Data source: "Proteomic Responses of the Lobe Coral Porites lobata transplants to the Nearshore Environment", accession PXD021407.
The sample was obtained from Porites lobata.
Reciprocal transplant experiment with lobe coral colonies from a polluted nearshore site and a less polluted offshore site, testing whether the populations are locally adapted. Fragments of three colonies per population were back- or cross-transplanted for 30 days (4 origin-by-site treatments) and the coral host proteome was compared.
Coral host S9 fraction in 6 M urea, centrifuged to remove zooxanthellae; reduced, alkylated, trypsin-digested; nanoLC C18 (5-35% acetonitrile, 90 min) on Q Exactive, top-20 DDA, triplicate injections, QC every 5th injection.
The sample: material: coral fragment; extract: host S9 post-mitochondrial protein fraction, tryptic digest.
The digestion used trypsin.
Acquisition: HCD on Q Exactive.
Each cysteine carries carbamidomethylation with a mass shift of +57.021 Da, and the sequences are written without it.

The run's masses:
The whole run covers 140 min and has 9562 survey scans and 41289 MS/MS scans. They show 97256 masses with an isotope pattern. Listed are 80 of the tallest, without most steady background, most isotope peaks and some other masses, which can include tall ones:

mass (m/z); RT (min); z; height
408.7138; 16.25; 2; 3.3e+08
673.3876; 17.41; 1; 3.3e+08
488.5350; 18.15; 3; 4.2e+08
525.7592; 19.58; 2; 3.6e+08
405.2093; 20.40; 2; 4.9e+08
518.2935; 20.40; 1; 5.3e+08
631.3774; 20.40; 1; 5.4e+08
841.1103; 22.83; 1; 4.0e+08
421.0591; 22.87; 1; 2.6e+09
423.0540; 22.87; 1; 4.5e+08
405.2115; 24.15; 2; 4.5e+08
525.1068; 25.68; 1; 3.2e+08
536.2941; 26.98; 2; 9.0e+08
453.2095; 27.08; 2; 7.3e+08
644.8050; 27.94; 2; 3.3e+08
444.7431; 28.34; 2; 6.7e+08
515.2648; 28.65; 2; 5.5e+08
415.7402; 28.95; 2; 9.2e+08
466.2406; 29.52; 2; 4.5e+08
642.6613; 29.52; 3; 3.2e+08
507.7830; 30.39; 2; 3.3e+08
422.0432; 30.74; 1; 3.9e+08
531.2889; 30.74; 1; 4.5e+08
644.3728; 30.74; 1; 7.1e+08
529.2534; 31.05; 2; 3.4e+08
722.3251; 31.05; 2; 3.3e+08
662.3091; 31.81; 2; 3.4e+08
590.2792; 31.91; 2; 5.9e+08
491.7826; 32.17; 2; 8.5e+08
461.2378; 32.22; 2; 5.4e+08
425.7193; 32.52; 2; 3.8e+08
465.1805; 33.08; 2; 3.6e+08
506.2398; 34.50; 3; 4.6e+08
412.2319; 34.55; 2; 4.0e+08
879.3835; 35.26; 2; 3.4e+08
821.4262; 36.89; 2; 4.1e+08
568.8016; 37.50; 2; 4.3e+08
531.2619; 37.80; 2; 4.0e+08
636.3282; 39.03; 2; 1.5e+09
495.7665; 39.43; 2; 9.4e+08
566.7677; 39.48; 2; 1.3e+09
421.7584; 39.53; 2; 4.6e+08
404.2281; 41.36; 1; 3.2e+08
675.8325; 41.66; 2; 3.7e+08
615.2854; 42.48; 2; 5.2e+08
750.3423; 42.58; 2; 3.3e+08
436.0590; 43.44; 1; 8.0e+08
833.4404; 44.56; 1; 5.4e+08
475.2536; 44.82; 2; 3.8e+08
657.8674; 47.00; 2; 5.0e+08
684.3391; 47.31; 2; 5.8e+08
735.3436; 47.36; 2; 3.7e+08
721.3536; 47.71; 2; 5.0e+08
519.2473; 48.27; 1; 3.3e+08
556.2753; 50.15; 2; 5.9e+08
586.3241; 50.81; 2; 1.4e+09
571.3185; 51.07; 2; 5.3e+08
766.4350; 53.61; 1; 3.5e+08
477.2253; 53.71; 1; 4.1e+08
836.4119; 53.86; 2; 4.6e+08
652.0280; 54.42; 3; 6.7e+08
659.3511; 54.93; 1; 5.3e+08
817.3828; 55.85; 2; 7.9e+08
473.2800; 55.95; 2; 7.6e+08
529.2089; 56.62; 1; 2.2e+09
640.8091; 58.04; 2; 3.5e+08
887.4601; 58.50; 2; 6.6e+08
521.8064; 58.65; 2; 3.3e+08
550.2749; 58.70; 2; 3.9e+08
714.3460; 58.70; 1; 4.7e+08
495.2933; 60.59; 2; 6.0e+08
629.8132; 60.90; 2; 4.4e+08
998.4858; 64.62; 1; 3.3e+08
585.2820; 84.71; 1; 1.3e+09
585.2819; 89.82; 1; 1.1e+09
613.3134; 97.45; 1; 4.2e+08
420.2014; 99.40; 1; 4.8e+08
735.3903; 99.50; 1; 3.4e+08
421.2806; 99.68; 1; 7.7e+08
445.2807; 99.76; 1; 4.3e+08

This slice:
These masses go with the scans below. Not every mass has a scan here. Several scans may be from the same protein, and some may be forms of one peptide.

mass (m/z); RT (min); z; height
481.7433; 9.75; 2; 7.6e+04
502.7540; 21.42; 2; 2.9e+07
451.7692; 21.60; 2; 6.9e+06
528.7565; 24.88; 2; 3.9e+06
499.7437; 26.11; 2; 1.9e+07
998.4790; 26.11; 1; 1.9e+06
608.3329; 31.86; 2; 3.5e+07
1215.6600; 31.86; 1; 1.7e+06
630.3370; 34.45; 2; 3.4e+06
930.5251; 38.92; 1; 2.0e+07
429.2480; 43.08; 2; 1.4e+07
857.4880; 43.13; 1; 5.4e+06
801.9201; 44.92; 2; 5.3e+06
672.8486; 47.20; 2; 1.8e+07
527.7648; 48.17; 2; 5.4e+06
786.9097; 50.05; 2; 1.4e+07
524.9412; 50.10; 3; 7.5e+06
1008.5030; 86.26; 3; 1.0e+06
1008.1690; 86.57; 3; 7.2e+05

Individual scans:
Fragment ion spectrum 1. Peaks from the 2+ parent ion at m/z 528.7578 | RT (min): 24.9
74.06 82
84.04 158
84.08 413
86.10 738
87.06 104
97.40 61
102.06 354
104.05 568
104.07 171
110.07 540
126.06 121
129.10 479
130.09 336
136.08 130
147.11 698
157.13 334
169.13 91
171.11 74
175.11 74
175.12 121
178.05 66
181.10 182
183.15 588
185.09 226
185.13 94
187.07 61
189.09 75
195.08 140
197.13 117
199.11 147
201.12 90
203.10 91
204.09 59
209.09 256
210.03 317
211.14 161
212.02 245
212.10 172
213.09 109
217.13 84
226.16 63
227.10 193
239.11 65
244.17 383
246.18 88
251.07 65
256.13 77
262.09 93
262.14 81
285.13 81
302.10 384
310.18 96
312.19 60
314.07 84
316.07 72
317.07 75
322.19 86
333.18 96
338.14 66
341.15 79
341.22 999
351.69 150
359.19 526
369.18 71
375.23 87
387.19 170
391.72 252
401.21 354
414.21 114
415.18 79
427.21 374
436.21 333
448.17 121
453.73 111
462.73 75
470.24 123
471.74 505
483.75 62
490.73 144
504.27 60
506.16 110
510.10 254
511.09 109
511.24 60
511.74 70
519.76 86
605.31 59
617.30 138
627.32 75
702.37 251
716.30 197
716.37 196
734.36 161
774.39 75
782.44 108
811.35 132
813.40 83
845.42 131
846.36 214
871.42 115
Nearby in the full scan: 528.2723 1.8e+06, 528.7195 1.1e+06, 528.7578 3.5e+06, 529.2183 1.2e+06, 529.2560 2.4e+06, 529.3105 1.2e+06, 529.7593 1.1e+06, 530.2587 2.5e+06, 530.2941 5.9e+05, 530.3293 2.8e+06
Assignment: NPEVFHGEK
Match confidence: secure
Explained peaks: {"147.11": "y1", "333.18": "y3", "470.24": "y4", "617.30": "y5", "716.37": "y6", "845.42": "y7", "471.74": "y8++", "212.10": "b2", "341.15": "b3", "129.10": "y1-H2O", "130.09": "y1-NH3", "414.21": "y7-H2O++", "462.73": "y8-H2O++", "195.08": "b2-NH3", "87.06": "a1", "519.76": "prec-H2O++", "84.04": "imm. E-H2O", "84.08": "imm. K-NH3", "102.06": "imm. E", "110.07": "imm. H"}

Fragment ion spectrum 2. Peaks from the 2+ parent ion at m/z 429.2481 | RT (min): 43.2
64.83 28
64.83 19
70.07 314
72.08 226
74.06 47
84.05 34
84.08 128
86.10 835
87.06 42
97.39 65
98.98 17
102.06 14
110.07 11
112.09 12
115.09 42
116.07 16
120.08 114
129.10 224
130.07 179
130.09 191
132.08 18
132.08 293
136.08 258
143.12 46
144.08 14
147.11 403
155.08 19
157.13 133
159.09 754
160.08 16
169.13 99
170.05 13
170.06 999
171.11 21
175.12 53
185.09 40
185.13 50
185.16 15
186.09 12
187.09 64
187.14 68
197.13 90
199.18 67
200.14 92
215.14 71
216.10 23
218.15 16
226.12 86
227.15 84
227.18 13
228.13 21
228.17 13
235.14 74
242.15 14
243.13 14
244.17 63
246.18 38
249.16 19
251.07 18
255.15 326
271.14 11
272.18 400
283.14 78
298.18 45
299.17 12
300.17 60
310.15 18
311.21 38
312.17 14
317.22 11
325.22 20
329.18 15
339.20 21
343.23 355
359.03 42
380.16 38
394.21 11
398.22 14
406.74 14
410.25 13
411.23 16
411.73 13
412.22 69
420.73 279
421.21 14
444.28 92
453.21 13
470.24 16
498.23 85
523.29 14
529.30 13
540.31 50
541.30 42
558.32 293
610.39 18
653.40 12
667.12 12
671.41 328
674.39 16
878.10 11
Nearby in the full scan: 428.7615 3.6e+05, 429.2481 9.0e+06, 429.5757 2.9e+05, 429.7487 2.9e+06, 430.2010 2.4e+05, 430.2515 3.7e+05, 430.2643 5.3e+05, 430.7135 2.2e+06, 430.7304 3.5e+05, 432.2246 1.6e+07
Assignment: WLNTPVK
Match confidence: secure
Explained peaks: {"147.11": "y1", "246.18": "y2", "343.23": "y3", "444.28": "y4", "558.32": "y5", "671.41": "y6", "300.17": "b2", "129.10": "y1-H2O", "130.09": "y1-NH3", "228.17": "y2-H2O", "325.22": "y3-H2O", "540.31": "y5-H2O", "541.30": "y5-NH3", "653.40": "y6-H2O", "498.23": "b4-NH3", "272.18": "a2", "420.73": "prec-NH3++", "169.13": "int(PV-CO)", "197.13": "int(PV)", "216.10": "int(NT)", "228.13": "int(LN)", "298.18": "int(TPV)", "329.18": "int(LNT)", "412.22": "int(NTPV)", "70.07": "imm. P", "72.08": "imm. V", "74.06": "imm. T", "84.08": "imm. K-NH3", "86.10": "imm. L/I", "87.06": "imm. N", "159.09": "imm. W"}

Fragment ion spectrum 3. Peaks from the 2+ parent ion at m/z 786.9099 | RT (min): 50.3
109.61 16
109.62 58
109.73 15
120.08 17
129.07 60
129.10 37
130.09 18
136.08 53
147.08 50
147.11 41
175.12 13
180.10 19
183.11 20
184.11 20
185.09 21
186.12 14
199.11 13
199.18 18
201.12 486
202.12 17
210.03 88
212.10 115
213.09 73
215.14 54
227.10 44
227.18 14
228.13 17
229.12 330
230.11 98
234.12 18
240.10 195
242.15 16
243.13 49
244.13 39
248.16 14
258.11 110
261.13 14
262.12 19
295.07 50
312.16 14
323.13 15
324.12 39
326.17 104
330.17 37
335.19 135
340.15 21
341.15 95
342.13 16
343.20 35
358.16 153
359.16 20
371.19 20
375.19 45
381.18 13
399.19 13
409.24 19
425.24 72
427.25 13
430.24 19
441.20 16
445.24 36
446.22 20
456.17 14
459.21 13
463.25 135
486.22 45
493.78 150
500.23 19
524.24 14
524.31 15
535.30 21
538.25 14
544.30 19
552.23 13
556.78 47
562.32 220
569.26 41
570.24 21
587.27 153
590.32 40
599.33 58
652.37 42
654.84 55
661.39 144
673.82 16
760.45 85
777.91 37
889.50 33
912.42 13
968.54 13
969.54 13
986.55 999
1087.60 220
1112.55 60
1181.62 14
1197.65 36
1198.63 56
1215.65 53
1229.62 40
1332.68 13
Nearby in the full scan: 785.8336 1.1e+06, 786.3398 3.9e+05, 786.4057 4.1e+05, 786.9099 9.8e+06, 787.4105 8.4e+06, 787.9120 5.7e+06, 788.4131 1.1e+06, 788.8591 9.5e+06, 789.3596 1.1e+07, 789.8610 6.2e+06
Assignment: DLEQTPEVVVQSTK
Match confidence: secure
Explained peaks: {"147.11": "y1", "248.16": "y2", "335.19": "y3", "463.25": "y4", "562.32": "y5", "661.39": "y6", "760.45": "y7", "889.50": "y8", "986.55": "y9", "493.78": "y9++", "1087.60": "y10", "544.30": "y10++", "1215.65": "y11", "229.12": "b2", "358.16": "b3", "486.22": "b4", "587.27": "b5", "912.42": "b8", "129.10": "y1-H2O", "130.09": "y1-NH3", "445.24": "y4-H2O", "446.22": "y4-NH3", "968.54": "y9-H2O", "535.30": "y10-H2O++", "1197.65": "y11-H2O", "1198.63": "y11-NH3", "599.33": "y11-H2O++", "340.15": "b3-H2O", "569.26": "b5-H2O", "570.24": "b5-NH3", "201.12": "a2", "330.17": "a3", "777.91": "prec-H2O++", "199.11": "int(TP)", "202.12": "int(QT-CO)", "212.10": "int(QT-H2O)", "215.14": "int(LE-CO)", "227.10": "int(PE)", "228.13": "int(VQ)", "230.11": "int(QT)", "240.10": "int(EQ-H2O)", "243.13": "int(LE)", "258.11": "int(EQ)", "326.17": "int(PEV)", "341.15": "int(EQT-H2O)", "359.16": "int(EQT)", "371.19": "int(LEQ)", "425.24": "int(PEVV)", "427.25": "int(EVVV)", "524.31": "int(PEVVV)", "652.37": "int(PEVVVQ)"}

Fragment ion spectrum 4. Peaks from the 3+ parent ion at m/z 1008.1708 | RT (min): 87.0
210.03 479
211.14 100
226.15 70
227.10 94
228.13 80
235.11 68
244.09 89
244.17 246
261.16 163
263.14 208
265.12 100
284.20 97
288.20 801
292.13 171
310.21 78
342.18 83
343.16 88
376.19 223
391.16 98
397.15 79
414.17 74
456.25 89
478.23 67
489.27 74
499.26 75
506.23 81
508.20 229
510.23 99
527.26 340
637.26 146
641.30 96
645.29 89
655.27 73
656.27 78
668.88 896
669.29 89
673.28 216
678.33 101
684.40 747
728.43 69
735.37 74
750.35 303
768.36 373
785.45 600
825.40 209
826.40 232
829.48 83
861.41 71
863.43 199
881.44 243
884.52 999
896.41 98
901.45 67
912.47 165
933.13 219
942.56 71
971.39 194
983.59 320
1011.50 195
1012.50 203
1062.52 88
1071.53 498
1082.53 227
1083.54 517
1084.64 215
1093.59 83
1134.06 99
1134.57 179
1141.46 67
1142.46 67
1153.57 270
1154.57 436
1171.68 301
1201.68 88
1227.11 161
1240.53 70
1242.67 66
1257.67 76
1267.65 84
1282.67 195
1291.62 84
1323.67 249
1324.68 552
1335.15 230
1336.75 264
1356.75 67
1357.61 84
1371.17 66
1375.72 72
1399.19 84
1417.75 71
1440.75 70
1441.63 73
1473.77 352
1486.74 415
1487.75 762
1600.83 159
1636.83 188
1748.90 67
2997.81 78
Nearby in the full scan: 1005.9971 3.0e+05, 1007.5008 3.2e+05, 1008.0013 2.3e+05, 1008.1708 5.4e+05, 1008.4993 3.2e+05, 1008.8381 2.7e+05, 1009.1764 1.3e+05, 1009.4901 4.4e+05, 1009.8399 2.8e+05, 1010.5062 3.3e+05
Assignment: TYQDFLIPSGTYYGGGMSTVVTPIADIR
Match confidence: secure
Explained peaks: {"288.20": "y2", "684.40": "y6", "785.45": "y7", "884.52": "y8", "983.59": "y9", "1084.64": "y10", "1171.68": "y11", "1473.77": "y15", "1636.83": "y16", "1071.53": "y21++", "265.12": "b2", "508.20": "b4", "655.27": "b5", "768.36": "b6", "881.44": "b7", "1062.52": "y21-H2O++", "1371.17": "y26-NH3++", "637.26": "b5-H2O", "750.35": "b6-H2O", "863.43": "b7-H2O", "343.16": "int(PSGT)", "376.19": "int(DFL)", "391.16": "int(QDF)", "489.27": "int(DFLI)", "506.23": "int(PSGTY)", "669.29": "int(PSGTYY)"}

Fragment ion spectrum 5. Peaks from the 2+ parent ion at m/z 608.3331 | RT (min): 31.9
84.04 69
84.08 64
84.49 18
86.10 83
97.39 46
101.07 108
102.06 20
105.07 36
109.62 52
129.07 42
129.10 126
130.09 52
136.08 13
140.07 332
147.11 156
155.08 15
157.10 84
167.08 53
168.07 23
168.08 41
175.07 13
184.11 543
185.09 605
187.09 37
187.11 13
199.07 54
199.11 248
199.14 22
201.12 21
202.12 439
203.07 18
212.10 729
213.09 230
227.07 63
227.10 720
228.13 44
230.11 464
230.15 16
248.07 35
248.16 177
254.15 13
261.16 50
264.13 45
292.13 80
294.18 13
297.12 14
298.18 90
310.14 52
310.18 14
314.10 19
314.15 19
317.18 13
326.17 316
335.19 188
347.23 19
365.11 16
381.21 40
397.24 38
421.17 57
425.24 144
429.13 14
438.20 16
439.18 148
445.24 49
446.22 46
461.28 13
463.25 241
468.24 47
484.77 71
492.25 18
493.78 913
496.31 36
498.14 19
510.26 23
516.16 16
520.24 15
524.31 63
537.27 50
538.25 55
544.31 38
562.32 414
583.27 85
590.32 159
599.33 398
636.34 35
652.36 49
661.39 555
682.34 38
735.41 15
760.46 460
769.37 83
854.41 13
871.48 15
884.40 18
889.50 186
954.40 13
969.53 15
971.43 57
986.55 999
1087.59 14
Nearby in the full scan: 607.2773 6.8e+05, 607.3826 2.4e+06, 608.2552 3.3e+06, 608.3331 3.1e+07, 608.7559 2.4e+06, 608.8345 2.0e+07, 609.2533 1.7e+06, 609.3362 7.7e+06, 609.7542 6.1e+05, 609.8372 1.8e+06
Relative to scan 3, this peptide measures about 357.15 Da lighter. The peaks in common include scan 3's y4, y5, y6, y7, y8, y9, y9++ and y10++. Shifted by that mass: scan 3's b5 to 230.11 (b2 here).
Assignment: QTPEVVVQSTK
Match confidence: secure
Explained peaks: {"147.11": "y1", "248.16": "y2", "335.19": "y3", "463.25": "y4", "562.32": "y5", "661.39": "y6", "760.46": "y7", "889.50": "y8", "986.55": "y9", "493.78": "y9++", "544.31": "y10++", "230.11": "b2", "129.10": "y1-H2O", "130.09": "y1-NH3", "230.15": "y2-H2O", "317.18": "y3-H2O", "445.24": "y4-H2O", "446.22": "y4-NH3", "969.53": "y9-NH3", "484.77": "y9-H2O++", "212.10": "b2-H2O", "213.09": "b2-NH3", "310.14": "b3-NH3", "438.20": "b4-H2O", "439.18": "b4-NH3", "537.27": "b5-H2O", "538.25": "b5-NH3", "636.34": "b6-H2O", "735.41": "b7-H2O", "101.07": "a1", "202.12": "a2", "599.33": "prec-H2O++", "199.11": "int(TP)", "199.14": "int(VV)", "227.10": "int(PE)", "228.13": "int(VQ)", "326.17": "int(PEV)", "425.24": "int(PEVV)", "524.31": "int(PEVVV)", "652.36": "int(PEVVVQ)", "84.04": "imm. E-H2O", "84.08": "imm. K-NH3", "102.06": "imm. E"}

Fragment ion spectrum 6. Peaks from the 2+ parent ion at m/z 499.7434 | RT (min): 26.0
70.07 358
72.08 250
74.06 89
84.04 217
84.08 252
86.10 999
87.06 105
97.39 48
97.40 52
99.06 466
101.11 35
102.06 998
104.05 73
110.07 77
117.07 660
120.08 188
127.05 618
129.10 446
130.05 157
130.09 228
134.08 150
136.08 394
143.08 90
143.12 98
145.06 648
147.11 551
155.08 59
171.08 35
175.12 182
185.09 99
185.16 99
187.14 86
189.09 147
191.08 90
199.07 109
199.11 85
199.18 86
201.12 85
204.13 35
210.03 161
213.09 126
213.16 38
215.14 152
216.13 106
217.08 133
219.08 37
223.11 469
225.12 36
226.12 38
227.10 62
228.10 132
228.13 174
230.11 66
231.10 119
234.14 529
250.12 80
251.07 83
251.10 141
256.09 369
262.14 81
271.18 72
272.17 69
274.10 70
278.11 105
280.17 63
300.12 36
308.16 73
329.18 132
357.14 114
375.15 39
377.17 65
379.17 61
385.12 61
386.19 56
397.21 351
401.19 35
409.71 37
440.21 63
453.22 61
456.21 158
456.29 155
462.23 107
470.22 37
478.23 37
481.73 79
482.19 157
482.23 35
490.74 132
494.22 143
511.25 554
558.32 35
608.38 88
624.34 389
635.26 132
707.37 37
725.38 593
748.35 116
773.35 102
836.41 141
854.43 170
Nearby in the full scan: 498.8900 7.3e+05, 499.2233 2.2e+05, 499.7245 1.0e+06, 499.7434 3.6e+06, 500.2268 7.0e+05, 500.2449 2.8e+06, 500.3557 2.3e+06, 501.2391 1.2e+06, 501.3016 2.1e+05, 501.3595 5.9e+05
Assignment: GSETLNYSK
Match confidence: secure
Explained peaks: {"147.11": "y1", "234.14": "y2", "397.21": "y3", "511.25": "y4", "624.34": "y5", "725.38": "y6", "854.43": "y7", "145.06": "b2", "274.10": "b3", "375.15": "b4", "129.10": "y1-H2O", "130.09": "y1-NH3", "216.13": "y2-H2O", "494.22": "y4-NH3", "707.37": "y6-H2O", "836.41": "y7-H2O", "462.23": "y8-H2O++", "127.05": "b2-H2O", "256.09": "b3-H2O", "357.14": "b4-H2O", "470.22": "b5-H2O", "117.07": "a2", "490.74": "prec-H2O++", "187.14": "int(TL-CO)", "189.09": "int(SE-CO)", "199.07": "int(SE-H2O)", "213.09": "int(ET-H2O)", "215.14": "int(TL)", "217.08": "int(SE)", "223.11": "int(YS-CO)", "228.13": "int(LN)", "231.10": "int(ET)", "250.12": "int(NY-CO)", "251.10": "int(YS)", "278.11": "int(NY)", "329.18": "int(TLN)", "74.06": "imm. T", "84.04": "imm. E-H2O", "84.08": "imm. K-NH3", "86.10": "imm. L/I", "87.06": "imm. N", "101.11": "imm. K", "102.06": "imm. E", "136.08": "imm. Y"}

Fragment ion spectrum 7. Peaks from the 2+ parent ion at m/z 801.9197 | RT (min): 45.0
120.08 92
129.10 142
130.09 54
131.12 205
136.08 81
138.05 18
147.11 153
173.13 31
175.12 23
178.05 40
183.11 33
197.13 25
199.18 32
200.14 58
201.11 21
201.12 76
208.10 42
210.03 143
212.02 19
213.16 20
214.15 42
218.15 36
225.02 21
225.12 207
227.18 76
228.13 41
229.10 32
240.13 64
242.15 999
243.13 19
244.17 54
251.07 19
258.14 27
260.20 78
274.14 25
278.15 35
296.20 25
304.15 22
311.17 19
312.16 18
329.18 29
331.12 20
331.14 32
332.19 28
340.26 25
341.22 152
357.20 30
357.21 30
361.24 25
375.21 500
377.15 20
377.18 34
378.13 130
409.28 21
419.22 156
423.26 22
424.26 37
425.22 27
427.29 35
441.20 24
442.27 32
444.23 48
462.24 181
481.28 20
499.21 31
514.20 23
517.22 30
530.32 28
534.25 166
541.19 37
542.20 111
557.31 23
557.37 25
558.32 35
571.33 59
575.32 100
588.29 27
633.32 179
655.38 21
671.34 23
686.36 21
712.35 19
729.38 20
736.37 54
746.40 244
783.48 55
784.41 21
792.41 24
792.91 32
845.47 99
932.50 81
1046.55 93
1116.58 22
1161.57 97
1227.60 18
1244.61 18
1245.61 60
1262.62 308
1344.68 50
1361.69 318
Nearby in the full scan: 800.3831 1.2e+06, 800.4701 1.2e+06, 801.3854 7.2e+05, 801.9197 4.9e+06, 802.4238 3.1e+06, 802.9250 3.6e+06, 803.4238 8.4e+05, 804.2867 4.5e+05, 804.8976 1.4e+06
Assignment: EKVELDSDEPVTIK selected as M+1
Match confidence: favoured
Explained peaks: {"147.11": "y1", "260.20": "y2", "361.24": "y3", "557.37": "y5", "1116.58": "y10", "1245.61": "y11", "1344.68": "y12", "258.14": "b2", "357.21": "b3", "129.10": "y1-H2O", "130.09": "y1-NH3", "784.41": "y7-NH3", "1227.60": "y11-H2O", "240.13": "b2-H2O", "792.41": "prec-H2O++", "792.91": "prec-H2O++ iso1"}

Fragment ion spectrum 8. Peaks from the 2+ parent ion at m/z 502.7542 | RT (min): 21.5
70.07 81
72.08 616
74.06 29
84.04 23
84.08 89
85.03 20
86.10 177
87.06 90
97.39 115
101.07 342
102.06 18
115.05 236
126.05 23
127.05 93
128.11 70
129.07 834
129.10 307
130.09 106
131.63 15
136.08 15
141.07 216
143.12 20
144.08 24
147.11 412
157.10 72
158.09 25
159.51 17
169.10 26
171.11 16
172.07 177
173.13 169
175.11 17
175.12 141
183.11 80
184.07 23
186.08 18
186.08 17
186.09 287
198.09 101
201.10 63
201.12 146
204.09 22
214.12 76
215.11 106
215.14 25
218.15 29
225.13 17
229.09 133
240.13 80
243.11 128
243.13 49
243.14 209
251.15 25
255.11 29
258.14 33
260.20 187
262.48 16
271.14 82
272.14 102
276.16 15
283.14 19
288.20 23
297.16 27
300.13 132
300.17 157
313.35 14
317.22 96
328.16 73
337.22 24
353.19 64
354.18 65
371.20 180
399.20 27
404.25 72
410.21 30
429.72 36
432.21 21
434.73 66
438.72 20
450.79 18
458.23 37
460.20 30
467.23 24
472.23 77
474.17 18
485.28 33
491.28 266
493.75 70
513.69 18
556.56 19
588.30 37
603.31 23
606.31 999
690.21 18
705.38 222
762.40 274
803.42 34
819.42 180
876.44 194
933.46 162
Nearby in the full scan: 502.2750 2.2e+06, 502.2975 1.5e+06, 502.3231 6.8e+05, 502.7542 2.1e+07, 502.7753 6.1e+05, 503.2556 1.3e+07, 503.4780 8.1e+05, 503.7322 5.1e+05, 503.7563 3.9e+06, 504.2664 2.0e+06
Assignment: AGGGGVDSSGIK
Match confidence: secure
Explained peaks: {"147.11": "y1", "260.20": "y2", "317.22": "y3", "404.25": "y4", "491.28": "y5", "606.31": "y6", "705.38": "y7", "353.19": "y7++", "762.40": "y8", "819.42": "y9", "410.21": "y9++", "876.44": "y10", "438.72": "y10++", "933.46": "y11", "467.23": "y11++", "129.07": "b2", "186.09": "b3", "243.11": "b4", "300.13": "b5", "399.20": "b6", "129.10": "y1-H2O", "130.09": "y1-NH3", "588.30": "y6-H2O", "429.72": "y10-H2O++", "458.23": "y11-H2O++", "101.07": "a2", "158.09": "a3", "215.11": "a4", "272.14": "a5", "371.20": "a6", "493.75": "prec-H2O++", "87.06": "int(GG-CO)", "115.05": "int(GG)", "143.12": "int(GI-CO)", "157.10": "int(GV)", "171.11": "int(GI)", "172.07": "int(GGG)", "214.12": "int(GGV)", "229.09": "int(GGGG)", "240.13": "int(SGI-H2O)", "258.14": "int(SGI)", "271.14": "int(GGGV)", "72.08": "imm. V", "84.08": "imm. K-NH3", "86.10": "imm. L/I"}

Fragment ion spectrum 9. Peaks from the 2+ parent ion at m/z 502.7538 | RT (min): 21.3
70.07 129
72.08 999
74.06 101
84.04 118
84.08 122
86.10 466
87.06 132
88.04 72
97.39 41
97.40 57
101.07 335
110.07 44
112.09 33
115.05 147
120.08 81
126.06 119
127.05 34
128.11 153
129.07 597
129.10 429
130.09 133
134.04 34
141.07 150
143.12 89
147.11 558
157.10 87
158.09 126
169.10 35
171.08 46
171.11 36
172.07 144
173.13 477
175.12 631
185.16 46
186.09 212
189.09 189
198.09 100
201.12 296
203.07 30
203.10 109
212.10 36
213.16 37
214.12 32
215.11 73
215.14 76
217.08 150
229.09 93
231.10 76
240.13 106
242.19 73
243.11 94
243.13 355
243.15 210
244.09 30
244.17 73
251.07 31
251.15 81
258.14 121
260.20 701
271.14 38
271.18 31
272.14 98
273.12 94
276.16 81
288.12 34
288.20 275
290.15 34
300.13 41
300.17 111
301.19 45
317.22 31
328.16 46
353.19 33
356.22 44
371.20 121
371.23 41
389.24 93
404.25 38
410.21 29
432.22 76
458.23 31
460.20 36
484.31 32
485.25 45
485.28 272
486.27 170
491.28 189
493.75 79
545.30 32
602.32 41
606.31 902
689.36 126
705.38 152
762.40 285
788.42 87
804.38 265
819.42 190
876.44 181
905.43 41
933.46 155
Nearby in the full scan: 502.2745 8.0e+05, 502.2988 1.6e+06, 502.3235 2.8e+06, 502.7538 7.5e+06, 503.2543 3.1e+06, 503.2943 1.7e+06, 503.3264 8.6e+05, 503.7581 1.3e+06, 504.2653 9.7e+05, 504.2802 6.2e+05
The same precursor as scan 8 and at about the same time. The peaks in common include scan 8's y6, y7, y7++, y8, y9, y9++, y10 and y11.
Assignment: AGGGGVDSSGIK
Match confidence: secure
Explained peaks: {"147.11": "y1", "260.20": "y2", "317.22": "y3", "404.25": "y4", "491.28": "y5", "606.31": "y6", "705.38": "y7", "353.19": "y7++", "762.40": "y8", "819.42": "y9", "410.21": "y9++", "876.44": "y10", "933.46": "y11", "129.07": "b2", "186.09": "b3", "243.11": "b4", "300.13": "b5", "129.10": "y1-H2O", "130.09": "y1-NH3", "242.19": "y2-H2O", "458.23": "y11-H2O++", "101.07": "a2", "158.09": "a3", "215.11": "a4", "272.14": "a5", "493.75": "prec-H2O++", "87.06": "int(GG-CO)", "115.05": "int(GG)", "143.12": "int(GI-CO)", "157.10": "int(GV)", "171.11": "int(GI)", "172.07": "int(GGG)", "203.07": "int(DS)", "214.12": "int(GGV)", "229.09": "int(GGGG)", "240.13": "int(SGI-H2O)", "258.14": "int(SGI)", "271.14": "int(GGGV)", "72.08": "imm. V", "84.08": "imm. K-NH3", "86.10": "imm. L/I", "88.04": "imm. D"}

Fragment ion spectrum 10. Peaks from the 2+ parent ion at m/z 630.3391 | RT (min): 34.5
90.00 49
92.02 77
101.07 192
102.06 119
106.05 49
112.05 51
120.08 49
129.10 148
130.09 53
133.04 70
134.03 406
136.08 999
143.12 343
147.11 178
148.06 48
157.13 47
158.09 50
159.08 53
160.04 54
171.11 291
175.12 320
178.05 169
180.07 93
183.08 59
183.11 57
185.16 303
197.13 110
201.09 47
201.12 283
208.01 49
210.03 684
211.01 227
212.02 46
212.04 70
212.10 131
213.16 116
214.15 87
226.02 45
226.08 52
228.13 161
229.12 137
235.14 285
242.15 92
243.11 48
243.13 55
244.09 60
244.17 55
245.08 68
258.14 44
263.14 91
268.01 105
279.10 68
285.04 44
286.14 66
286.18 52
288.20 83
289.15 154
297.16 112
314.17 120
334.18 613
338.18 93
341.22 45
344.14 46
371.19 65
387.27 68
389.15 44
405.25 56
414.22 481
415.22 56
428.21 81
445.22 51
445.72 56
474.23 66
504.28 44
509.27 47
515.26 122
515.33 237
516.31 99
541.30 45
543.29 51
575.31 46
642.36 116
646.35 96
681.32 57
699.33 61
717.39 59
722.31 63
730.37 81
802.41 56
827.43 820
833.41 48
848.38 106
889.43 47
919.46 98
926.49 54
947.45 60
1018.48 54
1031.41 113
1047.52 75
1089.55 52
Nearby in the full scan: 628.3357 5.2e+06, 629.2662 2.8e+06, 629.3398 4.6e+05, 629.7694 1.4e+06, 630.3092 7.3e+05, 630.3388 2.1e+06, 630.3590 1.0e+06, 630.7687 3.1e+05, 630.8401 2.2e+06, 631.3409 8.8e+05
Assignment: LVQNYVQNGPK
Match confidence: favoured
Explained peaks: {"147.11": "y1", "244.17": "y2", "415.22": "y4", "543.29": "y5", "642.36": "y6", "919.46": "y8", "1047.52": "y9", "213.16": "b2", "341.22": "b3", "717.39": "b6", "129.10": "y1-H2O", "130.09": "y1-NH3", "185.16": "a2", "101.07": "imm. Q", "136.08": "imm. Y"}

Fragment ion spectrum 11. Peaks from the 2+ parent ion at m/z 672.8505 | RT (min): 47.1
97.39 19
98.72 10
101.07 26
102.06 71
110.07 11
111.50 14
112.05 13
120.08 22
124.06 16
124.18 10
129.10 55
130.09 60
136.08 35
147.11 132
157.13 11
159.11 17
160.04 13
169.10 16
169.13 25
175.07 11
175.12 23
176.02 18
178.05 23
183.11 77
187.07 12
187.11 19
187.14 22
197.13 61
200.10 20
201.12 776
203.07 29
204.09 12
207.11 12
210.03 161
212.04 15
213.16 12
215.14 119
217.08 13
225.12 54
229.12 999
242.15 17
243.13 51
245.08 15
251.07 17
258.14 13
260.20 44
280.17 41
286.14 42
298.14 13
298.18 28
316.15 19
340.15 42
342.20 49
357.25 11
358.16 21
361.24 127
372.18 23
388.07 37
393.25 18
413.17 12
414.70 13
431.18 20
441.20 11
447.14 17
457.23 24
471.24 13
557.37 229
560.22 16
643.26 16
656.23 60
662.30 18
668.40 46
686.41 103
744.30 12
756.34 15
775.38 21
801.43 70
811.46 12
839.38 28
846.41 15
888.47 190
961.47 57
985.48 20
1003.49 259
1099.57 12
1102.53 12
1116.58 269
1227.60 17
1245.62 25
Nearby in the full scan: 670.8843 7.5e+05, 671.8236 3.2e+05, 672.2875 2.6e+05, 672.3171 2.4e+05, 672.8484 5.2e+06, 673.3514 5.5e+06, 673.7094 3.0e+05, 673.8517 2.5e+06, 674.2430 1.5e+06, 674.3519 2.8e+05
Assignment: VELDSDEPVTIK
Match confidence: secure
Explained peaks: {"147.11": "y1", "260.20": "y2", "361.24": "y3", "557.37": "y5", "686.41": "y6", "801.43": "y7", "888.47": "y8", "1003.49": "y9", "1116.58": "y10", "1245.62": "y11", "229.12": "b2", "342.20": "b3", "457.23": "b4", "129.10": "y1-H2O", "130.09": "y1-NH3", "668.40": "y6-H2O", "985.48": "y9-H2O", "1227.60": "y11-H2O", "201.12": "a2", "169.13": "int(PV-CO)", "175.07": "int(DS-CO)", "187.14": "int(TI-CO)", "197.13": "int(PV)", "203.07": "int(DS)", "215.14": "int(TI)", "217.08": "int(DE-CO)", "225.12": "int(EL-H2O)", "243.13": "int(EL)", "245.08": "int(DE)", "280.17": "int(PVT-H2O)", "298.14": "int(LDS-H2O)", "298.18": "int(PVT)", "316.15": "int(LDS)", "340.15": "int(ELD-H2O)", "358.16": "int(ELD)", "431.18": "int(LDSD)", "441.20": "int(DEPV)", "447.14": "int(DSDE)", "102.06": "imm. E"}

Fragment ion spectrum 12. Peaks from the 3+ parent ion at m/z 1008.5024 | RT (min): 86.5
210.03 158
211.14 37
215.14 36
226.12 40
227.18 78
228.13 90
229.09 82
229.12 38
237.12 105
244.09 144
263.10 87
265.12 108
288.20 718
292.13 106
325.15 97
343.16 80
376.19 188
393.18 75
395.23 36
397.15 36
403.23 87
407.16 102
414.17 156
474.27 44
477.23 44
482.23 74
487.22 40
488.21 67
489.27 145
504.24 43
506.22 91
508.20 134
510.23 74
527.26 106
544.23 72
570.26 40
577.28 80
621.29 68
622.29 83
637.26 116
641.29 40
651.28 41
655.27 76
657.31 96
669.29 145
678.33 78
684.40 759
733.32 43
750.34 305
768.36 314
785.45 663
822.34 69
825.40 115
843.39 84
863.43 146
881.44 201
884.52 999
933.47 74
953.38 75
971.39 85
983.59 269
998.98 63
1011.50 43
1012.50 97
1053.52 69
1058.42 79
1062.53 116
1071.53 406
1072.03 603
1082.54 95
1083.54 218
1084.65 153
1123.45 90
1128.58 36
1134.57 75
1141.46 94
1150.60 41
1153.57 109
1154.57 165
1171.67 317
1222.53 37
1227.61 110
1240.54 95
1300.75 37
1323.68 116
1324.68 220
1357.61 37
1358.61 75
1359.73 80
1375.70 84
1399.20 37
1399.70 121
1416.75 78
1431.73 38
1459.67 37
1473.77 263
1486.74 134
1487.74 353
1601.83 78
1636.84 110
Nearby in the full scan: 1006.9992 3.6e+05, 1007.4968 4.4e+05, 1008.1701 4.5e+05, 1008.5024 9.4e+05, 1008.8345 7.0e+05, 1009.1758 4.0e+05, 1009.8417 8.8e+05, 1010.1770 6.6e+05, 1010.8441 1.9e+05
Assignment: TYQDFLIPSGTYYGGGMSTVVTPIADIR selected as M+1
Match confidence: secure
Explained peaks: {"288.20": "y2", "403.23": "y3", "474.27": "y4", "684.40": "y6", "785.45": "y7", "884.52": "y8", "983.59": "y9", "1084.65": "y10", "1171.67": "y11", "1359.73": "y13", "1416.75": "y14", "1473.77": "y15", "1636.84": "y16", "1071.53": "y21++", "265.12": "b2", "393.18": "b3", "508.20": "b4", "655.27": "b5", "768.36": "b6", "881.44": "b7", "1062.53": "y21-H2O++", "637.26": "b5-H2O", "750.34": "b6-H2O", "863.43": "b7-H2O", "237.12": "a2", "211.14": "int(IP)", "227.18": "int(LI)", "229.12": "int(DI)", "244.09": "int(QD)", "263.10": "int(DF)", "292.13": "int(YQ)", "343.16": "int(PSGT)", "376.19": "int(DFL)", "407.16": "int(YQD)", "489.27": "int(DFLI)", "504.24": "int(QDFL)", "506.22": "int(PSGTY)", "669.29": "int(PSGTYY)", "1072.03": "y21++ iso1"}

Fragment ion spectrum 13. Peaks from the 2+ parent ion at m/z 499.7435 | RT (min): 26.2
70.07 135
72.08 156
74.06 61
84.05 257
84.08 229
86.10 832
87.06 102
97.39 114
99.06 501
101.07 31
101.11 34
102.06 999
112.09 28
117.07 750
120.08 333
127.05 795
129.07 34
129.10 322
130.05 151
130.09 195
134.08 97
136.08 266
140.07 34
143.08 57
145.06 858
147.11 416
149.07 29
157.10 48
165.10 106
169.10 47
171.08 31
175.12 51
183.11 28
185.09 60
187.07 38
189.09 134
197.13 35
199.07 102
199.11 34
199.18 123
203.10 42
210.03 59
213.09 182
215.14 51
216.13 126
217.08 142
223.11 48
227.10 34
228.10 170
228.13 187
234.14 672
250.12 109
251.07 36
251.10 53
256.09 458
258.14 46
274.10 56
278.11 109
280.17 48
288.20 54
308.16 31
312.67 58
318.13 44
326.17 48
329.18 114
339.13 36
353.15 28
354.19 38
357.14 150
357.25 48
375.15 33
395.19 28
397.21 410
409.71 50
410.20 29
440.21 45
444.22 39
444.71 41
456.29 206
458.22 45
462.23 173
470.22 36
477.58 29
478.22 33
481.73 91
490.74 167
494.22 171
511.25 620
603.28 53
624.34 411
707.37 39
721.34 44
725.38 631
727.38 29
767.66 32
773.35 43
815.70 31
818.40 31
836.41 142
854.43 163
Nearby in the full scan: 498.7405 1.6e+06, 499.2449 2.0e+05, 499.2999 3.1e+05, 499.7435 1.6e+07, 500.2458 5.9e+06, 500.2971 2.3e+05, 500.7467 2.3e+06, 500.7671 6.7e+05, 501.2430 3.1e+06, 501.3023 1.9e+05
The same precursor as scan 6 and at about the same time. Recurring here: scan 6's b4, y1, y2, y3, y4, y5, y6 and y7.
Assignment: GSETLNYSK
Match confidence: secure
Explained peaks: {"147.11": "y1", "234.14": "y2", "397.21": "y3", "511.25": "y4", "624.34": "y5", "312.67": "y5++", "725.38": "y6", "854.43": "y7", "145.06": "b2", "274.10": "b3", "375.15": "b4", "129.10": "y1-H2O", "130.09": "y1-NH3", "216.13": "y2-H2O", "494.22": "y4-NH3", "707.37": "y6-H2O", "354.19": "y6-H2O++", "836.41": "y7-H2O", "462.23": "y8-H2O++", "127.05": "b2-H2O", "256.09": "b3-H2O", "357.14": "b4-H2O", "470.22": "b5-H2O", "117.07": "a2", "490.74": "prec-H2O++", "189.09": "int(SE-CO)", "197.13": "int(TL-H2O)", "199.07": "int(SE-H2O)", "215.14": "int(TL)", "217.08": "int(SE)", "223.11": "int(YS-CO)", "228.13": "int(LN)", "250.12": "int(NY-CO)", "251.10": "int(YS)", "278.11": "int(NY)", "318.13": "int(SET)", "329.18": "int(TLN)", "74.06": "imm. T", "84.05": "imm. E-H2O", "84.08": "imm. K-NH3", "86.10": "imm. L/I", "87.06": "imm. N", "101.11": "imm. K", "102.06": "imm. E", "136.08": "imm. Y"}

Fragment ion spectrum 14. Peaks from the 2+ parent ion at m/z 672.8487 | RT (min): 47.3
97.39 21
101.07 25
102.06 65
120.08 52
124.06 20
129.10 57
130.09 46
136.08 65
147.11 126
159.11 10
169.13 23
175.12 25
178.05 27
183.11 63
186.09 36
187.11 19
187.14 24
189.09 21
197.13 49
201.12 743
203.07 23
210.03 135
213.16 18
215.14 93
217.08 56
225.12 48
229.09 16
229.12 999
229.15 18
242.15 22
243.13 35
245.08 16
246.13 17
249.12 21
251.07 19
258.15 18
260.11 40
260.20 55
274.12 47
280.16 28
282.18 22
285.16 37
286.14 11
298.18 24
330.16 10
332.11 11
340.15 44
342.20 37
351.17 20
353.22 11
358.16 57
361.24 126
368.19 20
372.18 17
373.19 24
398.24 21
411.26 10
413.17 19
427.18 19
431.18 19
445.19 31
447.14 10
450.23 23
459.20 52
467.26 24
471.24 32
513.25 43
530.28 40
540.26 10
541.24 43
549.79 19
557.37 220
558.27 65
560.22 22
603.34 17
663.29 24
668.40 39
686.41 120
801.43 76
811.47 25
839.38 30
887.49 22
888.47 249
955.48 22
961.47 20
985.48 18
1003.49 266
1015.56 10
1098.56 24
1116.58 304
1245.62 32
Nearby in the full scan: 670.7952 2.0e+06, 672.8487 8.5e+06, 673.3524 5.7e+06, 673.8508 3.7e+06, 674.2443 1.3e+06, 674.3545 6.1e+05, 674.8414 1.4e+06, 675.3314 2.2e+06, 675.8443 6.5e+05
The same precursor as scan 11 and at about the same time. Shared peaks include that scan's y3, y5, y6, y7, y8, y9, y10 and y11.
Assignment: VELDSDEPVTIK
Match confidence: secure
Explained peaks: {"147.11": "y1", "260.20": "y2", "361.24": "y3", "557.37": "y5", "686.41": "y6", "801.43": "y7", "888.47": "y8", "1003.49": "y9", "1116.58": "y10", "1245.62": "y11", "229.12": "b2", "342.20": "b3", "129.10": "y1-H2O", "130.09": "y1-NH3", "668.40": "y6-H2O", "985.48": "y9-H2O", "1098.56": "y10-H2O", "549.79": "y10-H2O++", "201.12": "a2", "169.13": "int(PV-CO)", "187.14": "int(TI-CO)", "197.13": "int(PV)", "203.07": "int(DS)", "215.14": "int(TI)", "217.08": "int(DE-CO)", "225.12": "int(EL-H2O)", "243.13": "int(EL)", "245.08": "int(DE)", "280.16": "int(PVT-H2O)", "298.18": "int(PVT)", "332.11": "int(SDE)", "340.15": "int(ELD-H2O)", "358.16": "int(ELD)", "411.26": "int(PVTI)", "431.18": "int(LDSD)", "447.14": "int(DSDE)", "102.06": "imm. E"}

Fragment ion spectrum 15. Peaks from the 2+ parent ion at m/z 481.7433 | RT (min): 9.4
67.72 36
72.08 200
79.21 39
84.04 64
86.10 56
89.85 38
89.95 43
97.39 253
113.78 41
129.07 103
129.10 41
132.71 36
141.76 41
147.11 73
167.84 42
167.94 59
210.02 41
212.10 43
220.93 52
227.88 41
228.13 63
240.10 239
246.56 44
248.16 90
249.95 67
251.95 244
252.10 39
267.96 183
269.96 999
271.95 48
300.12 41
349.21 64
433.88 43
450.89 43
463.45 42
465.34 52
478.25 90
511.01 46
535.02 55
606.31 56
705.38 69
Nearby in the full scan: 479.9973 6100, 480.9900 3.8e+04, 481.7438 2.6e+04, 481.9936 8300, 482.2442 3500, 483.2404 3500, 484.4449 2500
Assignment: EQVQETTK
Match confidence: secure
Explained peaks: {"147.11": "y1", "248.16": "y2", "349.21": "y3", "478.25": "y4", "606.31": "y5", "705.38": "y6", "129.10": "y1-H2O", "240.10": "b2-H2O", "72.08": "imm. V", "84.04": "imm. E-H2O"}

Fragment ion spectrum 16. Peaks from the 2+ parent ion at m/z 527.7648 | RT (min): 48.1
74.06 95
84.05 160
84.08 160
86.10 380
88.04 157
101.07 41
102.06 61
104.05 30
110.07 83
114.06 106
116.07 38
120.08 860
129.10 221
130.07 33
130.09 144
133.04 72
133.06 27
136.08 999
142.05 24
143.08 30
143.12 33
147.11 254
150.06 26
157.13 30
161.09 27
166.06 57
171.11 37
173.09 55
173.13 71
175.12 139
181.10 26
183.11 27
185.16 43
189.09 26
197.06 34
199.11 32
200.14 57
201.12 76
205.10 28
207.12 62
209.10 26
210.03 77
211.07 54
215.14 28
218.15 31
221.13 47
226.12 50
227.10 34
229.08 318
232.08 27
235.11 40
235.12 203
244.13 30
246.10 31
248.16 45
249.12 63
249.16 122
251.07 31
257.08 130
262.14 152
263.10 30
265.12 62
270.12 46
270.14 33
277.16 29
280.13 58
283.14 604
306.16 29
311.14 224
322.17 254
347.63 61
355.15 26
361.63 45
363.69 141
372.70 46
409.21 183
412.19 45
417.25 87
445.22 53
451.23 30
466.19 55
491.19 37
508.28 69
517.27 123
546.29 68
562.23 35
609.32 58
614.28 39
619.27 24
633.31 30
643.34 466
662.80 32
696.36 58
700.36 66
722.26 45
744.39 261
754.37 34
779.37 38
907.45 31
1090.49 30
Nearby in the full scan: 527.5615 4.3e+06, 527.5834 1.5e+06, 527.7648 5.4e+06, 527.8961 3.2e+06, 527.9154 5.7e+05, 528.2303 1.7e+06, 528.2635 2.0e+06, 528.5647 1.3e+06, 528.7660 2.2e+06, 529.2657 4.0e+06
Assignment: FYTPEIER
Match confidence: secure
Explained peaks: {"175.12": "y1", "417.25": "y3", "546.29": "y4", "643.34": "y5", "322.17": "y5++", "744.39": "y6", "372.70": "y6++", "907.45": "y7", "311.14": "b2", "412.19": "b3", "363.69": "y6-H2O++", "445.22": "y7-H2O++", "283.14": "a2", "171.11": "int(TP-CO)", "181.10": "int(TP-H2O)", "199.11": "int(TP)", "227.10": "int(PE)", "265.12": "int(YT)", "74.06": "imm. T", "84.05": "imm. E-H2O", "86.10": "imm. L/I", "102.06": "imm. E", "120.08": "imm. F", "136.08": "imm. Y"}

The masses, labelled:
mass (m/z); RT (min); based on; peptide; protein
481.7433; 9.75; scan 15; EQVQETTK; Class II aldolase/adducin N-terminal domain-containing protein (A0ABN8NVV3)
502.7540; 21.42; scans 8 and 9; AGGGGVDSSGIK; Class II aldolase/adducin N-terminal domain-containing protein (A0ABN8NVV3)
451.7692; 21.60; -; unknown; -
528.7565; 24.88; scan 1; NPEVFHGEK; Class II aldolase/adducin N-terminal domain-containing protein (A0ABN8NVV3)
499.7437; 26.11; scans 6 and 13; GSETLNYSK; Class II aldolase/adducin N-terminal domain-containing protein (A0ABN8NVV3)
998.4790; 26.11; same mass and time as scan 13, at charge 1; GSETLNYSK; Class II aldolase/adducin N-terminal domain-containing protein (A0ABN8NVV3)
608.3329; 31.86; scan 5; QTPEVVVQSTK; Class II aldolase/adducin N-terminal domain-containing protein (A0ABN8NVV3)
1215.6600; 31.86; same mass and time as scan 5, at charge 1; QTPEVVVQSTK; Class II aldolase/adducin N-terminal domain-containing protein (A0ABN8NVV3)
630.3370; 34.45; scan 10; LVQNYVQNGPK (uncertain); Class II aldolase/adducin N-terminal domain-containing protein (A0ABN8NVV3), if the peptide is right
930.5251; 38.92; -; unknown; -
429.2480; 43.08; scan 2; WLNTPVK; Class II aldolase/adducin N-terminal domain-containing protein (A0ABN8NVV3)
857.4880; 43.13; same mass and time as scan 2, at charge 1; WLNTPVK; Class II aldolase/adducin N-terminal domain-containing protein (A0ABN8NVV3)
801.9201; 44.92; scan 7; EKVELDSDEPVTIK selected as M+1 (uncertain); Class II aldolase/adducin N-terminal domain-containing protein (A0ABN8NVV3), if the peptide is right
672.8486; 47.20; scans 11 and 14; VELDSDEPVTIK; Class II aldolase/adducin N-terminal domain-containing protein (A0ABN8NVV3)
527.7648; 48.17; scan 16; FYTPEIER; Class II aldolase/adducin N-terminal domain-containing protein (A0ABN8NVV3)
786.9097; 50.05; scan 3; DLEQTPEVVVQSTK; Class II aldolase/adducin N-terminal domain-containing protein (A0ABN8NVV3)
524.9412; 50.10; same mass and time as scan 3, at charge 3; DLEQTPEVVVQSTK; Class II aldolase/adducin N-terminal domain-containing protein (A0ABN8NVV3)
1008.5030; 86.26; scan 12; TYQDFLIPSGTYYGGGMSTVVTPIADIR selected as M+1; Class II aldolase/adducin N-terminal domain-containing protein (A0ABN8NVV3)
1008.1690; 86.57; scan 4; TYQDFLIPSGTYYGGGMSTVVTPIADIR; Class II aldolase/adducin N-terminal domain-containing protein (A0ABN8NVV3)

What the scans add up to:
- Scans 1, 2, 3, 4, 5, 6, 8, 9, 11, 12, 13, 14, 15 and 16: 10 peptides of Class II aldolase/adducin N-terminal domain-containing protein (PLOB_00030445, A0ABN8NVV3). These scans cover residues 80-116, 324-343, 371-379, 399-406, 427-433, 444-455 and 465-478 of its 597 residues. Scans 7 and 10 may belong here too.